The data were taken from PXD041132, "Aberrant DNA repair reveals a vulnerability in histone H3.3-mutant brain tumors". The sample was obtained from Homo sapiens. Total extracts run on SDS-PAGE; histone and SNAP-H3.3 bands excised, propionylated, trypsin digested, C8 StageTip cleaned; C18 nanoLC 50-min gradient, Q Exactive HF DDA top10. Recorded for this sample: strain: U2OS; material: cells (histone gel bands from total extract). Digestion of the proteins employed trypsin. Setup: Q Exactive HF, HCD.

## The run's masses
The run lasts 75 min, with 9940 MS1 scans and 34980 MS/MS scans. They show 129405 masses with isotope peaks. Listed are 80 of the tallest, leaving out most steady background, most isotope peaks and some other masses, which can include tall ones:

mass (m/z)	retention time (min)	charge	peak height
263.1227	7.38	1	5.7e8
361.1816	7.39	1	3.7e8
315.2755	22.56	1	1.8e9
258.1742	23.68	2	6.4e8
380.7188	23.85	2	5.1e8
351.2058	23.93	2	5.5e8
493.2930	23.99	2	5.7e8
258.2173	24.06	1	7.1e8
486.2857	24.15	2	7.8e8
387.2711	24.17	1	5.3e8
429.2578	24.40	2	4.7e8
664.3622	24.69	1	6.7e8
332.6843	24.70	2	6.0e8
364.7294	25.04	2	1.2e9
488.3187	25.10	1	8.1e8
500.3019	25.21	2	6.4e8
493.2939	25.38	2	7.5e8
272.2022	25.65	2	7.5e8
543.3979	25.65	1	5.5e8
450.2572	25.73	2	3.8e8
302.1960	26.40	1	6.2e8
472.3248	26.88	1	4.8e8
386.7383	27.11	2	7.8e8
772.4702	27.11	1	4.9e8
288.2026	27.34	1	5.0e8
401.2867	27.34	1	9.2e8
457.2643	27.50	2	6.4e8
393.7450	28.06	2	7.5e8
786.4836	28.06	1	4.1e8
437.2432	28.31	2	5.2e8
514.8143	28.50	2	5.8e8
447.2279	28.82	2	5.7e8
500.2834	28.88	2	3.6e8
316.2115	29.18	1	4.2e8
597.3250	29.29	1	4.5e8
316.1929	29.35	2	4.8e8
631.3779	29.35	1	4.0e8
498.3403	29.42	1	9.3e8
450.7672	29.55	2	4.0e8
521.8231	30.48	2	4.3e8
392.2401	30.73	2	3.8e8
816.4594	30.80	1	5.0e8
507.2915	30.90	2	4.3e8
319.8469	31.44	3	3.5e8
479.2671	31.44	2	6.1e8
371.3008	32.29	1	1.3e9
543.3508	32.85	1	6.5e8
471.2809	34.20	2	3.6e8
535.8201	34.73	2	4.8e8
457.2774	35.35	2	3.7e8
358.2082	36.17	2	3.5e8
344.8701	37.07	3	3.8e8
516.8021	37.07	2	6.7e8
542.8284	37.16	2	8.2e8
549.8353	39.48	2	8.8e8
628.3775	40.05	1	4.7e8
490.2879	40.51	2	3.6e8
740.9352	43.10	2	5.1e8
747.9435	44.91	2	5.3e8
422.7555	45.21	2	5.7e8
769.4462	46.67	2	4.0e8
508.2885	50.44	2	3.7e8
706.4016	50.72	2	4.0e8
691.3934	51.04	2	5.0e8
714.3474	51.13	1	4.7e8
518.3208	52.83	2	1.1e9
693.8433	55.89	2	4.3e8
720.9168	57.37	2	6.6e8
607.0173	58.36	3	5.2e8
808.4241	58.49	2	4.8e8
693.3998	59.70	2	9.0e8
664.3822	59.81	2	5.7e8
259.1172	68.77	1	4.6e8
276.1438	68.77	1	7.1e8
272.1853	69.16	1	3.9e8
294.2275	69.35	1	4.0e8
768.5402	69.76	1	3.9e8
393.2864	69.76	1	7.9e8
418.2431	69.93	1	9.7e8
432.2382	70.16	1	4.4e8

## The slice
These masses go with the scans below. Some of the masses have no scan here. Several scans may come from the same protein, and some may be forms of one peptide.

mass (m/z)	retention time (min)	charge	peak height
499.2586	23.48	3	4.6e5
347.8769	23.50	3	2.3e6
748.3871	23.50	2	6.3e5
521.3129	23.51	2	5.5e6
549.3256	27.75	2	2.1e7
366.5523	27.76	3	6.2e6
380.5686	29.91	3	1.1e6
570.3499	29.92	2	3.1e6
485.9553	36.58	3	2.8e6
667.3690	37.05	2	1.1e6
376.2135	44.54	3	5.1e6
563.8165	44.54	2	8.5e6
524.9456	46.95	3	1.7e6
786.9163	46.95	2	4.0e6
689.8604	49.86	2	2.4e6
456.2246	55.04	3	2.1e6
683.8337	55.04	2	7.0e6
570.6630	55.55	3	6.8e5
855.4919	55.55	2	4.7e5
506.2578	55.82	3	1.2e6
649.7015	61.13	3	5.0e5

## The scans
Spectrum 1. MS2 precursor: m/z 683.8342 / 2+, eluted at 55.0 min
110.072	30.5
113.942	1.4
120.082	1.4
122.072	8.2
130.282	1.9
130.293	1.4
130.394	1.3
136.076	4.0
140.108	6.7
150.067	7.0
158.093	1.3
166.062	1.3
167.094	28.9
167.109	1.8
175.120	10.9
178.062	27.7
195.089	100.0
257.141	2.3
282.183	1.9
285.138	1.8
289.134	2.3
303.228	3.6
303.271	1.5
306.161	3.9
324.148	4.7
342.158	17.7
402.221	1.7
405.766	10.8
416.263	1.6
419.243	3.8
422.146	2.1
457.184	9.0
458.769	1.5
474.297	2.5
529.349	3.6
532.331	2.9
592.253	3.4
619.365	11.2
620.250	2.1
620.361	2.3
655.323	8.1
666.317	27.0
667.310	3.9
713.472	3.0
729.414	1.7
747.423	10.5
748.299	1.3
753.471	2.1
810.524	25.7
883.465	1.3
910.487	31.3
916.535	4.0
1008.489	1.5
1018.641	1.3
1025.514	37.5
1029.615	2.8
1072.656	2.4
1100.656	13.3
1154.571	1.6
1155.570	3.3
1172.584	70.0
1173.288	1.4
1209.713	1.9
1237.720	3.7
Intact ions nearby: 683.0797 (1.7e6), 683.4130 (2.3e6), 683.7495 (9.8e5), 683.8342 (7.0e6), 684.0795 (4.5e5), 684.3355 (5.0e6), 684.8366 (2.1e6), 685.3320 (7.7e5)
What each peak is: [(110.072, "immonium H"), (120.082, "immonium F"), (136.076, "immonium Y"), (158.093, "y1-NH3"), (167.094, "a2"), (175.120, "y1"), (195.089, "b2"), (257.141, "int HF-CO"), (285.138, "int HF"), (289.134, "y2-NH3"), (306.161, "y2"), (324.148, "b3-H2O"), (342.158, "b3"), (402.221, "y3-NH3"), (419.243, "y3"), (457.184, "b4"), (532.331, "y4"), (592.253, "a5"), (619.365, "y5"), (620.250, "b5"), (655.323, "y10^2"), (729.414, "y6-H2O"), (747.423, "y6"), (910.487, "y7"), (1008.489, "y8-NH3"), (1025.514, "y8"), (1154.571, "y9-H2O"), (1172.584, "y9")]
Sequence: GHFDYQSLLMR, probability 99%
From: Ubiquitin-conjugating enzyme E2 Z (UBE2Z, Q9H832)

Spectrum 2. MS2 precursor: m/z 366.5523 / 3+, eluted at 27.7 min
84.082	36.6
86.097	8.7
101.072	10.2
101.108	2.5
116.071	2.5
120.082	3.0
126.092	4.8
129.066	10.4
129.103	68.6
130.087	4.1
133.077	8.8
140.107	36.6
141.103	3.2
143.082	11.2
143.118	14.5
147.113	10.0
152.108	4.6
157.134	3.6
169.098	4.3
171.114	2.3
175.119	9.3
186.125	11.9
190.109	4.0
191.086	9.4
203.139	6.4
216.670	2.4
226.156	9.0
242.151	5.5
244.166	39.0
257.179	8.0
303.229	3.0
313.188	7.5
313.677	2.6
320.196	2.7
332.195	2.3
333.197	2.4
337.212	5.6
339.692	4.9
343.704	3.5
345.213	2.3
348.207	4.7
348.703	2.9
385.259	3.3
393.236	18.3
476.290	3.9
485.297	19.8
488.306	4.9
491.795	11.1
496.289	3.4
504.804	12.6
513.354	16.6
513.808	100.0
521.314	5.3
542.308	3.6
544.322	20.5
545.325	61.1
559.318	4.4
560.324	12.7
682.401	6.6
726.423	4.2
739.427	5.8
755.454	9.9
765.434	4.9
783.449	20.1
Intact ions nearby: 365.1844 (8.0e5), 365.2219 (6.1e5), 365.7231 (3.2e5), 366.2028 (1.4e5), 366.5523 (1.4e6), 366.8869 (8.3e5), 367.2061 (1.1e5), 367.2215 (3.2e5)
What each peak is: [(84.082, "immonium K-NH3"), (101.072, "a2"), (101.108, "immonium K"), (129.066, "b2"), (129.103, "y1-H2O"), (130.087, "y1-NH3"), (147.113, "y1"), (226.156, "y2-H2O"), (244.166, "y2"), (313.188, "b3"), (343.704, "y6^2"), (345.213, "y3"), (393.236, "y7^2"), (476.290, "y8-H2O^2"), (485.297, "y8^2"), (504.804, "y9-H2O^2"), (513.808, "y9^2")]
Sequence: AGK(+56.03)VRGQTPK, probability 90%
From: Ubiquitin-like FUBI-ribosomal protein eS30 fusion protein (FAU, P62861)

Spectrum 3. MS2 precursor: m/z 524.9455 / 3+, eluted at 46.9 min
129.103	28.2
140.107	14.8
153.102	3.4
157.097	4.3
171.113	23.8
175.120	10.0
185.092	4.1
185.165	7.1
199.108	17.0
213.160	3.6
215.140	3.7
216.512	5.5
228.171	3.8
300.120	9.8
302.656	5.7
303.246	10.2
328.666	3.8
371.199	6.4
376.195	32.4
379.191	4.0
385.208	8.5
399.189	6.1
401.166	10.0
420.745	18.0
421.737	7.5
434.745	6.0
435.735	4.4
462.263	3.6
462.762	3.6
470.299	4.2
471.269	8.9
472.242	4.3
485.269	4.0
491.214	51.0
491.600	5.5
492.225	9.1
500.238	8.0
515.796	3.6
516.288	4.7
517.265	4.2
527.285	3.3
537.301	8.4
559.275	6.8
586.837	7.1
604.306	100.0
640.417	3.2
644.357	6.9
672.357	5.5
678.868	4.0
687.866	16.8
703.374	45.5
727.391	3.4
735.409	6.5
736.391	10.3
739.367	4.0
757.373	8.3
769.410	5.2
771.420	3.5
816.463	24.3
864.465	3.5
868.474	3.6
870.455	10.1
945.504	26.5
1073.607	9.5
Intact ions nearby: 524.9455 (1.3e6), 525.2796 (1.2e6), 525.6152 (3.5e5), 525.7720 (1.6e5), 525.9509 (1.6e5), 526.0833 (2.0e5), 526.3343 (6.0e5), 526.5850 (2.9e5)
What each peak is: [(157.097, "int PS-CO"), (171.113, "a2"), (175.120, "y1"), (185.092, "int PS"), (185.165, "int LV-CO"), (199.108, "b2"), (213.160, "int LV"), (228.171, "int VK"), (300.120, "int PSD"), (302.656, "y5^2"), (376.195, "y3"), (379.191, "b7^2"), (399.189, "int PSDV"), (401.166, "b4"), (435.735, "b8^2"), (470.299, "int VKEL"), (472.242, "a5"), (485.269, "b9^2"), (491.214, "y4"), (500.238, "b5"), (527.285, "int PSDVK"), (537.301, "y9^2"), (586.837, "y10^2"), (604.306, "y5"), (644.357, "y11^2"), (678.868, "y12-H2O^2"), (687.866, "y12^2"), (703.374, "y6"), (727.391, "y13-H2O^2"), (736.391, "y13^2"), (739.367, "b7-H2O"), (757.373, "b7"), (816.463, "y7"), (870.455, "b8"), (945.504, "y8"), (1073.607, "y9")]
Sequence: TPSDVKELVLDNSR, probability 99%
From: Acidic leucine-rich nuclear phosphoprotein 32 family member A (ANP32A, P39687)

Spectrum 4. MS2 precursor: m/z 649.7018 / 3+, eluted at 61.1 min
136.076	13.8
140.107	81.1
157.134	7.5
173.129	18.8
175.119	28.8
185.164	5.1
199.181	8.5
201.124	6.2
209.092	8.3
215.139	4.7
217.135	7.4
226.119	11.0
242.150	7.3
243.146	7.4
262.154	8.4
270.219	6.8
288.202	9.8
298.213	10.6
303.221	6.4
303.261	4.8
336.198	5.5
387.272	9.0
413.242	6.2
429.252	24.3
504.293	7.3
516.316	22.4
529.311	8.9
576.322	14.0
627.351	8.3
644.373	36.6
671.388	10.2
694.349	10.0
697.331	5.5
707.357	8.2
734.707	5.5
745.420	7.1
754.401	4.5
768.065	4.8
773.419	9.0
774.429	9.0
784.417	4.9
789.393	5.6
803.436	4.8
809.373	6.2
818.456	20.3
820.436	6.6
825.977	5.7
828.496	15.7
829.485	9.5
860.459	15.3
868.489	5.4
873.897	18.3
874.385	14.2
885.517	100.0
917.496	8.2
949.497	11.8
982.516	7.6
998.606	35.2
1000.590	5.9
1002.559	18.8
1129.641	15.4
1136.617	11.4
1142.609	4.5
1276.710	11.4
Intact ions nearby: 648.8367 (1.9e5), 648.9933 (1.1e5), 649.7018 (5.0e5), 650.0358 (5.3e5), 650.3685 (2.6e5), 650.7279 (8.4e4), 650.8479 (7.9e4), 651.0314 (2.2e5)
What each peak is: [(175.119, "y1"), (226.119, "b2-NH3"), (242.150, "int GK(+56.03)"), (243.146, "b2"), (288.202, "y2"), (336.198, "b5^2"), (387.272, "y3"), (429.252, "int PFK(+56.03)"), (516.316, "y4"), (576.322, "int PFK(+56.03)F"), (627.351, "y5-NH3"), (644.373, "y5"), (671.388, "b5"), (707.357, "int PFK(+56.03)FM"), (818.456, "b6"), (828.496, "y6"), (868.489, "y7-NH3"), (885.517, "y7"), (949.497, "b7"), (998.606, "y8"), (1129.641, "y9"), (1276.710, "y10")]
Sequence: NKPFK(+56.03)FMLGK(+56.03)QEVIR, probability 90%
From: Peptidyl-prolyl cis-trans isomerase FKBP1A (FKBP1A, P62942) (or a close relative)

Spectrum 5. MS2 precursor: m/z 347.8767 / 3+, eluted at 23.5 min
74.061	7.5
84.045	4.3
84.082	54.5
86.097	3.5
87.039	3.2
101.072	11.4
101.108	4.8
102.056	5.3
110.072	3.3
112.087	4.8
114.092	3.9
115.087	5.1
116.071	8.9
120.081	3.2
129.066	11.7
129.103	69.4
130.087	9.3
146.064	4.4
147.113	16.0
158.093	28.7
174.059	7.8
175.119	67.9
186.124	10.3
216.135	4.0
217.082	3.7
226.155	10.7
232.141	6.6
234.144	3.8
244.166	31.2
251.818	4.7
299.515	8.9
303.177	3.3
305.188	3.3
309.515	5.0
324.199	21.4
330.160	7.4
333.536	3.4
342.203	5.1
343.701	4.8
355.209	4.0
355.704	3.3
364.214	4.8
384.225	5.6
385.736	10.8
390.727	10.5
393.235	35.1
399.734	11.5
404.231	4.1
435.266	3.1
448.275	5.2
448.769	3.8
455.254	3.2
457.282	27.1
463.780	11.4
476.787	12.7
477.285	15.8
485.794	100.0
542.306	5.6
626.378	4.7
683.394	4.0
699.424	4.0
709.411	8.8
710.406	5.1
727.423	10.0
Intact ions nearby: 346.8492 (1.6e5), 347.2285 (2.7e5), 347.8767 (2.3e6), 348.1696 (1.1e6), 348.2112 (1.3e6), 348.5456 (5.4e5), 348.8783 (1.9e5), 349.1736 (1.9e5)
Against scan 2, this peptide measures about 56.03 Da lighter. Recurring here: scan 2's b2, y1, y2, y6^2 and y7^2. Moved by the same mass, divided by the ion's charge: scan 2's y8^2 to 457.282, y9^2 to 485.794.
What each peak is: [(74.061, "y1^2"), (84.045, "immonium Q-NH3"), (84.082, "immonium K-NH3"), (101.072, "a2"), (101.108, "immonium K"), (112.087, "immonium R-NH3"), (120.081, "b3-H2O^2"), (129.066, "b2"), (129.103, "y1-H2O"), (130.087, "y1-NH3"), (147.113, "y1"), (186.124, "int GK"), (226.155, "y2-H2O"), (244.166, "y2"), (324.199, "y9^3"), (342.203, "precursor-NH3^3"), (343.701, "y6^2"), (390.727, "b8-H2O^2"), (393.235, "y7^2"), (399.734, "b8^2"), (448.275, "y8-H2O^2"), (448.769, "y8-NH3^2"), (457.282, "y8^2"), (476.787, "y9-H2O^2"), (477.285, "y9-NH3^2"), (485.794, "y9^2")]
Sequence: AGKVRGQTPK, probability 99%
From: Ubiquitin-like FUBI-ribosomal protein eS30 fusion protein (FAU, P62861)

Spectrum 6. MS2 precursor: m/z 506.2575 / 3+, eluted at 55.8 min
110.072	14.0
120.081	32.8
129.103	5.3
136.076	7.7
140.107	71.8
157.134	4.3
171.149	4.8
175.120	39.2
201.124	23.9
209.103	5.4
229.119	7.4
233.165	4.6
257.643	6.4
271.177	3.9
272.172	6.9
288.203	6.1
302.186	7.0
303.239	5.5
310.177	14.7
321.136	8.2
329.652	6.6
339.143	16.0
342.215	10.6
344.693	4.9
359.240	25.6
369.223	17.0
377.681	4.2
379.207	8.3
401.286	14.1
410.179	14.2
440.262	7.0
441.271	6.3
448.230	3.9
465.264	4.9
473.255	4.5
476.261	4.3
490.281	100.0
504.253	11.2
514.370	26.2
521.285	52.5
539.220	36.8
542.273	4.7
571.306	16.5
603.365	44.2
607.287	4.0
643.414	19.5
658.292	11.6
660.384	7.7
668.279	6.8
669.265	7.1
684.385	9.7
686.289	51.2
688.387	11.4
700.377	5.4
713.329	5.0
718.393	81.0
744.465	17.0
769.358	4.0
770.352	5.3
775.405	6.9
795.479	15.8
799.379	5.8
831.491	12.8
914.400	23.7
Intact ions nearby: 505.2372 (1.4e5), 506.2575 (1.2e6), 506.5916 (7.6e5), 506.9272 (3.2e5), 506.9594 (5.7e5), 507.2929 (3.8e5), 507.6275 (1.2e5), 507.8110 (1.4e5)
What each peak is: [(110.072, "immonium H"), (120.081, "immonium F"), (175.120, "y1"), (201.124, "int LD-CO"), (209.103, "int HA"), (229.119, "int LD"), (302.186, "y4^2"), (339.143, "b3"), (342.215, "y2-NH3"), (359.240, "y2"), (410.179, "b4"), (473.255, "y3-NH3"), (490.281, "y3"), (539.220, "b5"), (603.365, "y4"), (658.292, "a6"), (668.279, "b6-H2O"), (669.265, "b6-NH3"), (686.289, "b6"), (700.377, "y5-H2O"), (718.393, "y5"), (799.379, "b7"), (914.400, "b8")]
Sequence: NSHAEFLDIMK(+56.03)R, probability 90%
From: Deoxyribonuclease TATDN1 (TATDN1, Q6P1N9)

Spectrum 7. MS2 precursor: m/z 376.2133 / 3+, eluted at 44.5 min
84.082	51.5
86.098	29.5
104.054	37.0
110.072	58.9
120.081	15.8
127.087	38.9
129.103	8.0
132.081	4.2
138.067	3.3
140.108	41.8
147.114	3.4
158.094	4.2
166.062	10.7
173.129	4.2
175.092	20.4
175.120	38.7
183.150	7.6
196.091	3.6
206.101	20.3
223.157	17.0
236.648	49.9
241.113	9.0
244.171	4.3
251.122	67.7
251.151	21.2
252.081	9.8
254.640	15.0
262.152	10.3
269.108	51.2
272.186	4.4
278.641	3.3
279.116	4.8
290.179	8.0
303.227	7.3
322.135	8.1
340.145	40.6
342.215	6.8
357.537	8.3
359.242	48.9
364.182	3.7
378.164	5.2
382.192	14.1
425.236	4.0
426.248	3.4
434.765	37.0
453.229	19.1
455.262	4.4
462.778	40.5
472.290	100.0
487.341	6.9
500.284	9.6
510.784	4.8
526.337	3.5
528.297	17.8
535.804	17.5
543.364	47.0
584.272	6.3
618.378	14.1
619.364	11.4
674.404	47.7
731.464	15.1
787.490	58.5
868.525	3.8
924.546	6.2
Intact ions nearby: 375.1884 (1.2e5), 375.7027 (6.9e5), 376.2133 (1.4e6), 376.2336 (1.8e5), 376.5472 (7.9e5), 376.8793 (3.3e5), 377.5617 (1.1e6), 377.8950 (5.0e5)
What each peak is: [(86.098, "immonium L/I"), (104.054, "immonium M"), (110.072, "immonium H"), (158.094, "y1-NH3"), (175.092, "a2"), (175.120, "y1"), (223.157, "int HL-CO"), (241.113, "int MH-CO"), (251.151, "int HL"), (269.108, "int MH"), (272.186, "y3^2"), (322.135, "b3-H2O"), (340.145, "b3"), (342.215, "y2-NH3"), (359.242, "y2"), (382.192, "int MHL"), (425.236, "a4"), (453.229, "b4"), (462.778, "y6^2"), (526.337, "y3-NH3"), (528.297, "y7^2"), (543.364, "y3"), (584.272, "b5"), (674.404, "y4"), (787.490, "y5"), (924.546, "y6")]
Sequence: AMHLMK(+56.03)K(+56.03)R, probability 90%
From: Protein FAM50A (FAM50A, Q14320)

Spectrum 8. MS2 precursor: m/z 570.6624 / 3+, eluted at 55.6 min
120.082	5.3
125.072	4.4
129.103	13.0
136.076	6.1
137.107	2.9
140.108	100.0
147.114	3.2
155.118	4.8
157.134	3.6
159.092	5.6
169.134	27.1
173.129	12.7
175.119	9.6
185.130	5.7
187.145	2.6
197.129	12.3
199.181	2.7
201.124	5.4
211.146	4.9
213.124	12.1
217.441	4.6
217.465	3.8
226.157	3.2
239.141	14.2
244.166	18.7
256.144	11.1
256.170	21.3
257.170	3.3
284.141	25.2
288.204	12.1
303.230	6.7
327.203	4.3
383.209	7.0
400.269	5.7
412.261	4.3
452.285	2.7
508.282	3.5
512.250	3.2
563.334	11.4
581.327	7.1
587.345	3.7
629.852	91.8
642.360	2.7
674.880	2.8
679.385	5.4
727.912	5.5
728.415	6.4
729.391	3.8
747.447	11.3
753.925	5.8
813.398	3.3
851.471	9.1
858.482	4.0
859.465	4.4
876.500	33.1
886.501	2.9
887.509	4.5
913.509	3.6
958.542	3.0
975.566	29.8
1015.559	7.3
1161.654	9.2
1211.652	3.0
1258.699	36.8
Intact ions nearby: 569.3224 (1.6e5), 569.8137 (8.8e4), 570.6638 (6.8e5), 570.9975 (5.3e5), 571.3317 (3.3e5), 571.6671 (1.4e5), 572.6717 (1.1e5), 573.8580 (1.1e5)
What each peak is: [(129.103, "y1-H2O"), (136.076, "immonium Y"), (147.114, "y1"), (159.092, "immonium W"), (169.134, "int PV-CO"), (197.129, "int PV"), (226.157, "y2-H2O"), (239.141, "b2-NH3"), (244.166, "y2"), (256.144, "int PW-CO"), (256.170, "b2"), (284.141, "int PW"), (383.209, "int VPW"), (400.269, "y3"), (452.285, "b4"), (512.250, "int PWVE"), (563.334, "y4"), (581.327, "y8^2"), (629.852, "y9^2"), (679.385, "y10^2"), (727.912, "y11^2"), (728.415, "y11^2 13C"), (747.447, "y5"), (858.482, "y6-H2O"), (859.465, "y6-NH3"), (876.500, "y6"), (958.542, "y7-NH3"), (975.566, "y7"), (1161.654, "y8"), (1258.699, "y9")]
Sequence: AK(+56.03)PVPWVEK(+56.03)YRPK, probability 90%
From: Replication factor C subunit 4 (RFC4, P35249)

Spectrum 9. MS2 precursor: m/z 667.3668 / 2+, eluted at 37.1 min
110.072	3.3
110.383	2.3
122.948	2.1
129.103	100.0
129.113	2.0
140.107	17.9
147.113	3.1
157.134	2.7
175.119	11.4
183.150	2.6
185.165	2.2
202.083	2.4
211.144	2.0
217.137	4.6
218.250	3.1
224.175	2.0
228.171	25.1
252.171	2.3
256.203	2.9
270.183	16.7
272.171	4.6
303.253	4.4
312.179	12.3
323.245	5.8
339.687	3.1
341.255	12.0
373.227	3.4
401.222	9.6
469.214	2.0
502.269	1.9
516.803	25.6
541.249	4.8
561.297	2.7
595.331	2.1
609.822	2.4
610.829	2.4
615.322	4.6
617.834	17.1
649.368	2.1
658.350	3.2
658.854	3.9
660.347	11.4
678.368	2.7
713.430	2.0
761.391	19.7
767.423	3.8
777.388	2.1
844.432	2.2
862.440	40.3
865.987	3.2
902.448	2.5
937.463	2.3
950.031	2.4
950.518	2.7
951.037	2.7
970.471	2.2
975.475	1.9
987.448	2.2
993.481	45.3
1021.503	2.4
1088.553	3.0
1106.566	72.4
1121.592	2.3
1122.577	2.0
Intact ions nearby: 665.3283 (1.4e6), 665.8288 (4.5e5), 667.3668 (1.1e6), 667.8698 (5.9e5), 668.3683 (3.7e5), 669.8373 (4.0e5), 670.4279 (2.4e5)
What each peak is: [(129.113, "immonium R"), (175.119, "y1"), (211.144, "b2-NH3"), (228.171, "b2"), (323.245, "b3-H2O"), (341.255, "b3"), (373.227, "int KLM"), (617.834, "y11^2"), (658.854, "precursor-NH3^2"), (660.347, "y6"), (761.391, "y7"), (844.432, "y8-H2O"), (862.440, "y8"), (975.475, "y9-H2O"), (993.481, "y9"), (1088.553, "y10-H2O"), (1106.566, "y10")]
Sequence: VKLMTTGNNTVR, probability 99%
From: Ubiquitin-conjugating enzyme E2 Z (UBE2Z, Q9H832)

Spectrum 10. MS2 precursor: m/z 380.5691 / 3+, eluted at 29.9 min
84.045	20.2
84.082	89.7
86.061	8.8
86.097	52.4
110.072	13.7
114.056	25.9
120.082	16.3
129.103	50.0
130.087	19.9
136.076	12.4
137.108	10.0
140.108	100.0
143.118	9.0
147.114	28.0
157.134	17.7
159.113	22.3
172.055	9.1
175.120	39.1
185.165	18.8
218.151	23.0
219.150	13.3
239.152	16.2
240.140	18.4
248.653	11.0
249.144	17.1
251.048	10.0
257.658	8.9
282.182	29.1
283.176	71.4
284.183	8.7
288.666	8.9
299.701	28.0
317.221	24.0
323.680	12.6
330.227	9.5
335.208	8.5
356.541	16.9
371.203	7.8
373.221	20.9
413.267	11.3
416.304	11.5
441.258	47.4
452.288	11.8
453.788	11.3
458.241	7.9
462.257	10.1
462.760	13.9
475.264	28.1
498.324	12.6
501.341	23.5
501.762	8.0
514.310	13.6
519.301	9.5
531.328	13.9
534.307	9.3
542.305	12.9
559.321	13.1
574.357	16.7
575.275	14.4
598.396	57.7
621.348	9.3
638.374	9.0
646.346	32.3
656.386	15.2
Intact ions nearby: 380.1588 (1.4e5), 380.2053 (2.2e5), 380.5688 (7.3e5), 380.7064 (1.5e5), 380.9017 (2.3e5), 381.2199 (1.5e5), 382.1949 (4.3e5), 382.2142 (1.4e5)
What each peak is: [(84.045, "immonium Q-NH3"), (84.082, "immonium K-NH3"), (129.103, "y1-H2O"), (130.087, "y1-NH3"), (147.114, "y1"), (159.113, "y3^2"), (218.151, "y2"), (239.152, "b2-NH3"), (299.701, "y5^2"), (317.221, "y3"), (413.267, "a4"), (441.258, "b4"), (452.288, "int PK(+56.03)VA"), (501.341, "y4"), (514.310, "a5"), (542.305, "b5"), (598.396, "y5"), (621.348, "b6-H2O")]
Sequence: VRGQTPK(+56.03)VAK, probability 90%
From: Ubiquitin-like FUBI-ribosomal protein eS30 fusion protein (FAU, P62861)

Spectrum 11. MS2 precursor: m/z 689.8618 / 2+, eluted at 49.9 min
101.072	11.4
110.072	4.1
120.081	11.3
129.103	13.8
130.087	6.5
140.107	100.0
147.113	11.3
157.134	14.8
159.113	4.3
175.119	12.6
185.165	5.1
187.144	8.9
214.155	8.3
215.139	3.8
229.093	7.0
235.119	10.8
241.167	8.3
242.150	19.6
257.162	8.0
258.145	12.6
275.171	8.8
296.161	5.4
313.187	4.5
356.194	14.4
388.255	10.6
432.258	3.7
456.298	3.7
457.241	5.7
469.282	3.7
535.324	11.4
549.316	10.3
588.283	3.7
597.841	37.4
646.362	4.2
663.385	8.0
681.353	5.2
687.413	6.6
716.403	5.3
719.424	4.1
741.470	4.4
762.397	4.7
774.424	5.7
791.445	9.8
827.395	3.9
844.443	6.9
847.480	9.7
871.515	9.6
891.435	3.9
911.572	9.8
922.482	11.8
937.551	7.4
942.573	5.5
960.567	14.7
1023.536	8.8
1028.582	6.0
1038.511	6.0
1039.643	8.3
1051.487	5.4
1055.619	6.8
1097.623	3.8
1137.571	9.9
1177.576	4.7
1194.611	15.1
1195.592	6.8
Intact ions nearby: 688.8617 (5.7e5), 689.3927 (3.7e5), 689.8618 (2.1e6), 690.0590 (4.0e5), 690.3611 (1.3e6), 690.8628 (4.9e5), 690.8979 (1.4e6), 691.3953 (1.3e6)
What each peak is: [(101.072, "immonium Q"), (120.081, "immonium F"), (129.103, "y1-H2O"), (130.087, "y1-NH3"), (147.113, "y1"), (157.134, "a1"), (214.155, "a2"), (242.150, "b2"), (257.162, "y2-H2O"), (258.145, "y2-NH3"), (275.171, "y2"), (356.194, "b3"), (388.255, "y3"), (457.241, "b4"), (535.324, "y4"), (588.283, "b5"), (646.362, "y5-NH3"), (663.385, "y5"), (681.353, "precursor-NH3^2"), (774.424, "y6-NH3"), (791.445, "y6"), (922.482, "y7"), (1023.536, "y8"), (1137.571, "y9"), (1177.576, "y10-NH3"), (1194.611, "y10")]
Sequence: K(+56.03)GNTMQQFLQK, probability 90%
From: Protein FAM50A (FAM50A, Q14320)

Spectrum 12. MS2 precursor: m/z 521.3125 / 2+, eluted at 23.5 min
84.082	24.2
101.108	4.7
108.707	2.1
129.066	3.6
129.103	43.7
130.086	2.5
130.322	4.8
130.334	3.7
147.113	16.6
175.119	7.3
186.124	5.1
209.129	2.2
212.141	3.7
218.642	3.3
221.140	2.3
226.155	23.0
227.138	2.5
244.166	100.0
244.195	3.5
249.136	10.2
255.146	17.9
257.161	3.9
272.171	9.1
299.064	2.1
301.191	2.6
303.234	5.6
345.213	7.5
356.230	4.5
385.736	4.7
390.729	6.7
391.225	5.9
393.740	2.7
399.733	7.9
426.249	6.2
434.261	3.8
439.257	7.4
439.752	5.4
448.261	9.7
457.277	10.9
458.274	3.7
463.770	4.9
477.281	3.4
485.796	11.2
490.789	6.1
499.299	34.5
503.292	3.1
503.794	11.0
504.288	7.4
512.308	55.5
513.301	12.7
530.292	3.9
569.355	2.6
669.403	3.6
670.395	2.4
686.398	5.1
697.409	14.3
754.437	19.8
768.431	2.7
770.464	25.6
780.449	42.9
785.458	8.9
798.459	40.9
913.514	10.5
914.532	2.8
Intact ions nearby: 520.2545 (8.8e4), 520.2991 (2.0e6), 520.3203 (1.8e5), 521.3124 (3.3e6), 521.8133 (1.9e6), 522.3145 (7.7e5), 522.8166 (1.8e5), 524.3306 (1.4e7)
Same neutral mass as scan 5, in a different charge state and at about the same time. Recurring here: that scan's b2, b8^2, y1, y2, y8^2 and y9^2.
What each peak is: [(84.082, "immonium K-NH3"), (101.108, "immonium K"), (129.066, "b2"), (129.103, "y1-H2O"), (130.086, "y1-NH3"), (147.113, "y1"), (186.124, "int GK"), (226.155, "y2-H2O"), (227.138, "y2-NH3"), (244.166, "y2"), (257.161, "b3"), (345.213, "y3"), (356.230, "b4"), (390.729, "b8-H2O^2"), (391.225, "b8-NH3^2"), (399.733, "b8^2"), (439.257, "b9-H2O^2"), (439.752, "b9-NH3^2"), (448.261, "b9^2"), (457.277, "y8^2"), (477.281, "y9-NH3^2"), (485.796, "y9^2"), (512.308, "precursor-H2O^2"), (530.292, "y5"), (569.355, "b6"), (686.398, "y6"), (697.409, "b7"), (768.431, "y7-NH3"), (770.464, "a8"), (780.449, "b8-H2O"), (785.458, "y7"), (798.459, "b8")]
Sequence: AGKVRGQTPK, probability 99%
From: Ubiquitin-like FUBI-ribosomal protein eS30 fusion protein (FAU, P62861)

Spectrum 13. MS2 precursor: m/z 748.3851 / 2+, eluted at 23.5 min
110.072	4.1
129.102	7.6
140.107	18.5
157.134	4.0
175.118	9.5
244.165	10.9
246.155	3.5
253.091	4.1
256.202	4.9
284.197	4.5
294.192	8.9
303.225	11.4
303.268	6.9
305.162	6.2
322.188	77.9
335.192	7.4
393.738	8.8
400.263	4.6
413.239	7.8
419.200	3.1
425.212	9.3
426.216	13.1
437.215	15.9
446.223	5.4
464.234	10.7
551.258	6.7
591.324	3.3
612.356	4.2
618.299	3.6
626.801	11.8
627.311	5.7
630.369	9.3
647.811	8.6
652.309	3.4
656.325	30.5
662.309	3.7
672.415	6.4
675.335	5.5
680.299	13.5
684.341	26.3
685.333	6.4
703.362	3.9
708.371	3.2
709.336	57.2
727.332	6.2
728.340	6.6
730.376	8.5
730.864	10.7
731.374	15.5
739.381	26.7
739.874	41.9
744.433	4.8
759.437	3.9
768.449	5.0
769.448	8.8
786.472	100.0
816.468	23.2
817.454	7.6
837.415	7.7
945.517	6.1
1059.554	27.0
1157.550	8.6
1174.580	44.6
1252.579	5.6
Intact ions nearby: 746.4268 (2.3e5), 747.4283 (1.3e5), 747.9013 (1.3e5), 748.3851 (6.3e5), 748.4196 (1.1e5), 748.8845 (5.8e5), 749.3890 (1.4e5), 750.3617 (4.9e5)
What each peak is: [(110.072, "immonium H"), (129.102, "y1-H2O"), (157.134, "a1"), (244.165, "y2"), (253.091, "int HD"), (294.192, "a2"), (305.162, "b2-NH3"), (322.188, "b2"), (400.263, "y3"), (419.200, "b3-H2O"), (437.215, "b3"), (551.258, "b4"), (618.299, "b11-NH3^2"), (626.801, "b11^2"), (647.811, "y12-NH3^2"), (652.309, "a5"), (656.325, "y12^2"), (672.415, "y6"), (675.335, "b12^2"), (680.299, "b5"), (739.381, "precursor-H2O^2"), (739.874, "precursor-NH3^2"), (759.437, "y7"), (816.468, "y8"), (945.517, "y9"), (1059.554, "y10"), (1157.550, "y11-NH3"), (1174.580, "y11")]
Sequence: K(+56.03)HDNEGSGSKRPK, probability 90%
From: X-ray repair cross-complementing protein 6 (XRCC6, P12956)

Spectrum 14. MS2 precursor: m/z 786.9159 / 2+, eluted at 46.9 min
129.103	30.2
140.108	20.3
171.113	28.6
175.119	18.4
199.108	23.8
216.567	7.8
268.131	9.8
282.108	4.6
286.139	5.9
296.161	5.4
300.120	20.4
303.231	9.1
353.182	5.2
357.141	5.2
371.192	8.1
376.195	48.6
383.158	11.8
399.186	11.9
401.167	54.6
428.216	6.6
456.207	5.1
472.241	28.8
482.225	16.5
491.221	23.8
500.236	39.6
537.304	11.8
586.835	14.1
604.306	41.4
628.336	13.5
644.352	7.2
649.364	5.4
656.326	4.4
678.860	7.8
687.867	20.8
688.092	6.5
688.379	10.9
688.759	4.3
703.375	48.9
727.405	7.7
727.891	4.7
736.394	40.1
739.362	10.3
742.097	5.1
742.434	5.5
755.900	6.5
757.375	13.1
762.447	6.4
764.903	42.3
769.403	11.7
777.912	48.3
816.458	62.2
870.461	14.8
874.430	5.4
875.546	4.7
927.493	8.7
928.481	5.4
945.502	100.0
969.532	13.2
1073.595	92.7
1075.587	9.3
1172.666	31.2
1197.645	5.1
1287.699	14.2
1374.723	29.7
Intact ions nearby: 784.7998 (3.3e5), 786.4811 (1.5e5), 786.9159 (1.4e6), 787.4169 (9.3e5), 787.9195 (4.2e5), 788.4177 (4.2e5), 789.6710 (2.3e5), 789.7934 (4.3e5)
The same neutral mass as scan 3, in a different charge state and at about the same time. The peaks in common include scan 3's y7, y8, y9, y9^2, y10^2, y11^2, y12^2 and y13^2.
What each peak is: [(171.113, "a2"), (175.119, "y1"), (199.108, "b2"), (268.131, "b3-H2O"), (282.108, "int PSD-H2O"), (286.139, "b3"), (300.120, "int PSD"), (376.195, "y3"), (383.158, "b4-H2O"), (399.186, "int PSDV"), (401.167, "b4"), (472.241, "a5"), (482.225, "b5-H2O"), (491.221, "y4"), (500.236, "b5"), (537.304, "y9^2"), (586.835, "y10^2"), (604.306, "y5"), (628.336, "b6"), (644.352, "y11^2"), (656.326, "int PSDVKE"), (678.860, "y12-H2O^2"), (687.867, "y12^2"), (703.375, "y6"), (736.394, "y13^2"), (739.362, "b7-H2O"), (757.375, "b7"), (777.912, "precursor-H2O^2"), (816.458, "y7"), (870.461, "b8"), (927.493, "y8-H2O"), (928.481, "y8-NH3"), (945.502, "y8"), (969.532, "b9"), (1073.595, "y9"), (1172.666, "y10"), (1197.645, "b11"), (1287.699, "y11"), (1374.723, "y12")]
Sequence: TPSDVKELVLDNSR, probability 99%
From: Acidic leucine-rich nuclear phosphoprotein 32 family member A (ANP32A, P39687)

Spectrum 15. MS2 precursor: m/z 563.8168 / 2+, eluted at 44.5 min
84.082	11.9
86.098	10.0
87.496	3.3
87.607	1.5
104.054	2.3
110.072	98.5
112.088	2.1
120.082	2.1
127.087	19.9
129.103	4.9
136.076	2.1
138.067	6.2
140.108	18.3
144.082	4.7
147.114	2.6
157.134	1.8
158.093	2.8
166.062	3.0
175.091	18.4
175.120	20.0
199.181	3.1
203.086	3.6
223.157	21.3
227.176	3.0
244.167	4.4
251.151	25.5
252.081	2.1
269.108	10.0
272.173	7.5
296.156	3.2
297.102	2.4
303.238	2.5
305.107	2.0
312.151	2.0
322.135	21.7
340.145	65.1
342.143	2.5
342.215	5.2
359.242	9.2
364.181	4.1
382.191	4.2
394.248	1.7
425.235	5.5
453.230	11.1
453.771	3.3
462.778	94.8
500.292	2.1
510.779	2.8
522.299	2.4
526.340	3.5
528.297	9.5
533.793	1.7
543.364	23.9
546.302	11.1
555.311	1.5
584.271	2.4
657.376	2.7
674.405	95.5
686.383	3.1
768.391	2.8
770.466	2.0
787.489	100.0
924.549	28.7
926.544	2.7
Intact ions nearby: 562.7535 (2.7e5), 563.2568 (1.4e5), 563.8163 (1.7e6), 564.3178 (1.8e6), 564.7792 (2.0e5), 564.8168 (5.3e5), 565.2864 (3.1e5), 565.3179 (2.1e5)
The same neutral mass as scan 7, in a different charge state and at about the same time. Recurring here: scan 7's y1, y2, y3, y4, y5, y6, y6^2 and y7^2.
What each peak is: [(86.098, "immonium L/I"), (104.054, "immonium M"), (110.072, "immonium H"), (112.088, "immonium R-NH3"), (158.093, "y1-NH3"), (175.091, "a2"), (175.120, "y1"), (203.086, "b2"), (223.157, "int HL-CO"), (251.151, "int HL"), (269.108, "int MH"), (312.151, "a3"), (322.135, "b3-H2O"), (340.145, "b3"), (342.215, "y2-NH3"), (359.242, "y2"), (382.191, "int MHL"), (394.248, "y5^2"), (425.235, "a4"), (453.230, "b4"), (462.778, "y6^2"), (500.292, "int MK(+56.03)K(+56.03)"), (526.340, "y3-NH3"), (528.297, "y7^2"), (543.364, "y3"), (584.271, "b5"), (657.376, "y4-NH3"), (674.405, "y4"), (768.391, "b6"), (770.466, "y5-NH3"), (787.489, "y5"), (924.549, "y6")]
Sequence: AMHLMK(+56.03)K(+56.03)R, probability 90%
From: Protein FAM50A (FAM50A, Q14320)

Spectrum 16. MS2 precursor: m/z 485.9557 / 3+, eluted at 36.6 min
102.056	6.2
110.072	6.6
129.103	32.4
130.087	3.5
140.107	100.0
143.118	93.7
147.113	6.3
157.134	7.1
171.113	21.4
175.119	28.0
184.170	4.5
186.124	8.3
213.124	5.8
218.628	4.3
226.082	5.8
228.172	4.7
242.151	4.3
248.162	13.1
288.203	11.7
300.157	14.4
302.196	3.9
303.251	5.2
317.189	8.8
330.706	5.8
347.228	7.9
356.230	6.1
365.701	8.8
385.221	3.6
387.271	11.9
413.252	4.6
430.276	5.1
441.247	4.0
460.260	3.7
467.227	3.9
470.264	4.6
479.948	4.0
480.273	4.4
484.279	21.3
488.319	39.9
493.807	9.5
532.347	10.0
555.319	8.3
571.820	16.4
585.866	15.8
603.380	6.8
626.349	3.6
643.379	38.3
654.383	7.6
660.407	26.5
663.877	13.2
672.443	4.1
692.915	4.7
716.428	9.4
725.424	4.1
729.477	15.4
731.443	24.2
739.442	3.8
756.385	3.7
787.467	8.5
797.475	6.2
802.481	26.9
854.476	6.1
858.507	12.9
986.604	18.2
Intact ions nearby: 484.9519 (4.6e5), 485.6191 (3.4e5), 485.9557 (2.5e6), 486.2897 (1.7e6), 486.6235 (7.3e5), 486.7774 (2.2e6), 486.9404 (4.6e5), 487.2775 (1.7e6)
What each peak is: [(129.103, "y1-H2O"), (130.087, "y1-NH3"), (147.113, "y1"), (157.134, "a2"), (470.264, "b5"), (493.807, "y10^2"), (654.383, "b7"), (692.915, "y14^2"), (725.424, "b8"), (731.443, "y7"), (802.481, "y8"), (986.604, "y10")]
Sequence: AITSPLAAGSKPSKK, probability 45% / LGTPALTSRGLLEK, probability 45%
From: HMG domain-containing protein 4 (HMGXB4, Q9UGU5), if the peptide is right

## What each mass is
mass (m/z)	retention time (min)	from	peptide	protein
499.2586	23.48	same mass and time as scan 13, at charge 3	K(+56.03)HDNEGSGSKRPK	XRCC6
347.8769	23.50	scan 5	AGKVRGQTPK	FAU
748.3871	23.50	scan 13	K(+56.03)HDNEGSGSKRPK	XRCC6
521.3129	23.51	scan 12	AGKVRGQTPK	FAU
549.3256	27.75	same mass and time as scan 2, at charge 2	AGK(+56.03)VRGQTPK	FAU
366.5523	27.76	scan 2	AGK(+56.03)VRGQTPK	FAU
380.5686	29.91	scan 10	VRGQTPK(+56.03)VAK	FAU
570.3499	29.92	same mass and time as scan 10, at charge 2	VRGQTPK(+56.03)VAK	FAU
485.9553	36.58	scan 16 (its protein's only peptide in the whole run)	AITSPLAAGSKPSKK (only a guess)	HMGXB4, if the peptide is right (rests on one peptide)
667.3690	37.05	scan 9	VKLMTTGNNTVR	UBE2Z
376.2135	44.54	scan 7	AMHLMK(+56.03)K(+56.03)R	FAM50A
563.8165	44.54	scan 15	AMHLMK(+56.03)K(+56.03)R	FAM50A
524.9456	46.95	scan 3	TPSDVKELVLDNSR	ANP32A
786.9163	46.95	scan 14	TPSDVKELVLDNSR	ANP32A
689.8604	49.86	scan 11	K(+56.03)GNTMQQFLQK	FAM50A
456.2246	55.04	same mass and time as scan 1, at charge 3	GHFDYQSLLMR	UBE2Z
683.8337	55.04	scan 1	GHFDYQSLLMR	UBE2Z
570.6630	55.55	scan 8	AK(+56.03)PVPWVEK(+56.03)YRPK	RFC4
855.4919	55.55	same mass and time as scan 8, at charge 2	AK(+56.03)PVPWVEK(+56.03)YRPK	RFC4
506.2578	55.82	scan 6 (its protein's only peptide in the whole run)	NSHAEFLDIMK(+56.03)R	TATDN1 (rests on one peptide)
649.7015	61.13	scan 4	NKPFK(+56.03)FMLGK(+56.03)QEVIR	FKBP1A (or a close relative)

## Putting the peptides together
- Scans 1 and 9: 2 peptides of Ubiquitin-conjugating enzyme E2 Z (UBE2Z, Q9H832). These scans cover residues 165-176 and 306-316 of its 354 residues.
- Scans 2, 5, 10 and 12: 2 peptides of Ubiquitin-like FUBI-ribosomal protein eS30 fusion protein (FAU, P62861). These scans cover residues 83-95 of its 133 residues.
- Scans 7, 11 and 15: 2 peptides of Protein FAM50A (FAM50A, Q14320). These scans cover residues 14-21 and 219-229 of its 339 residues.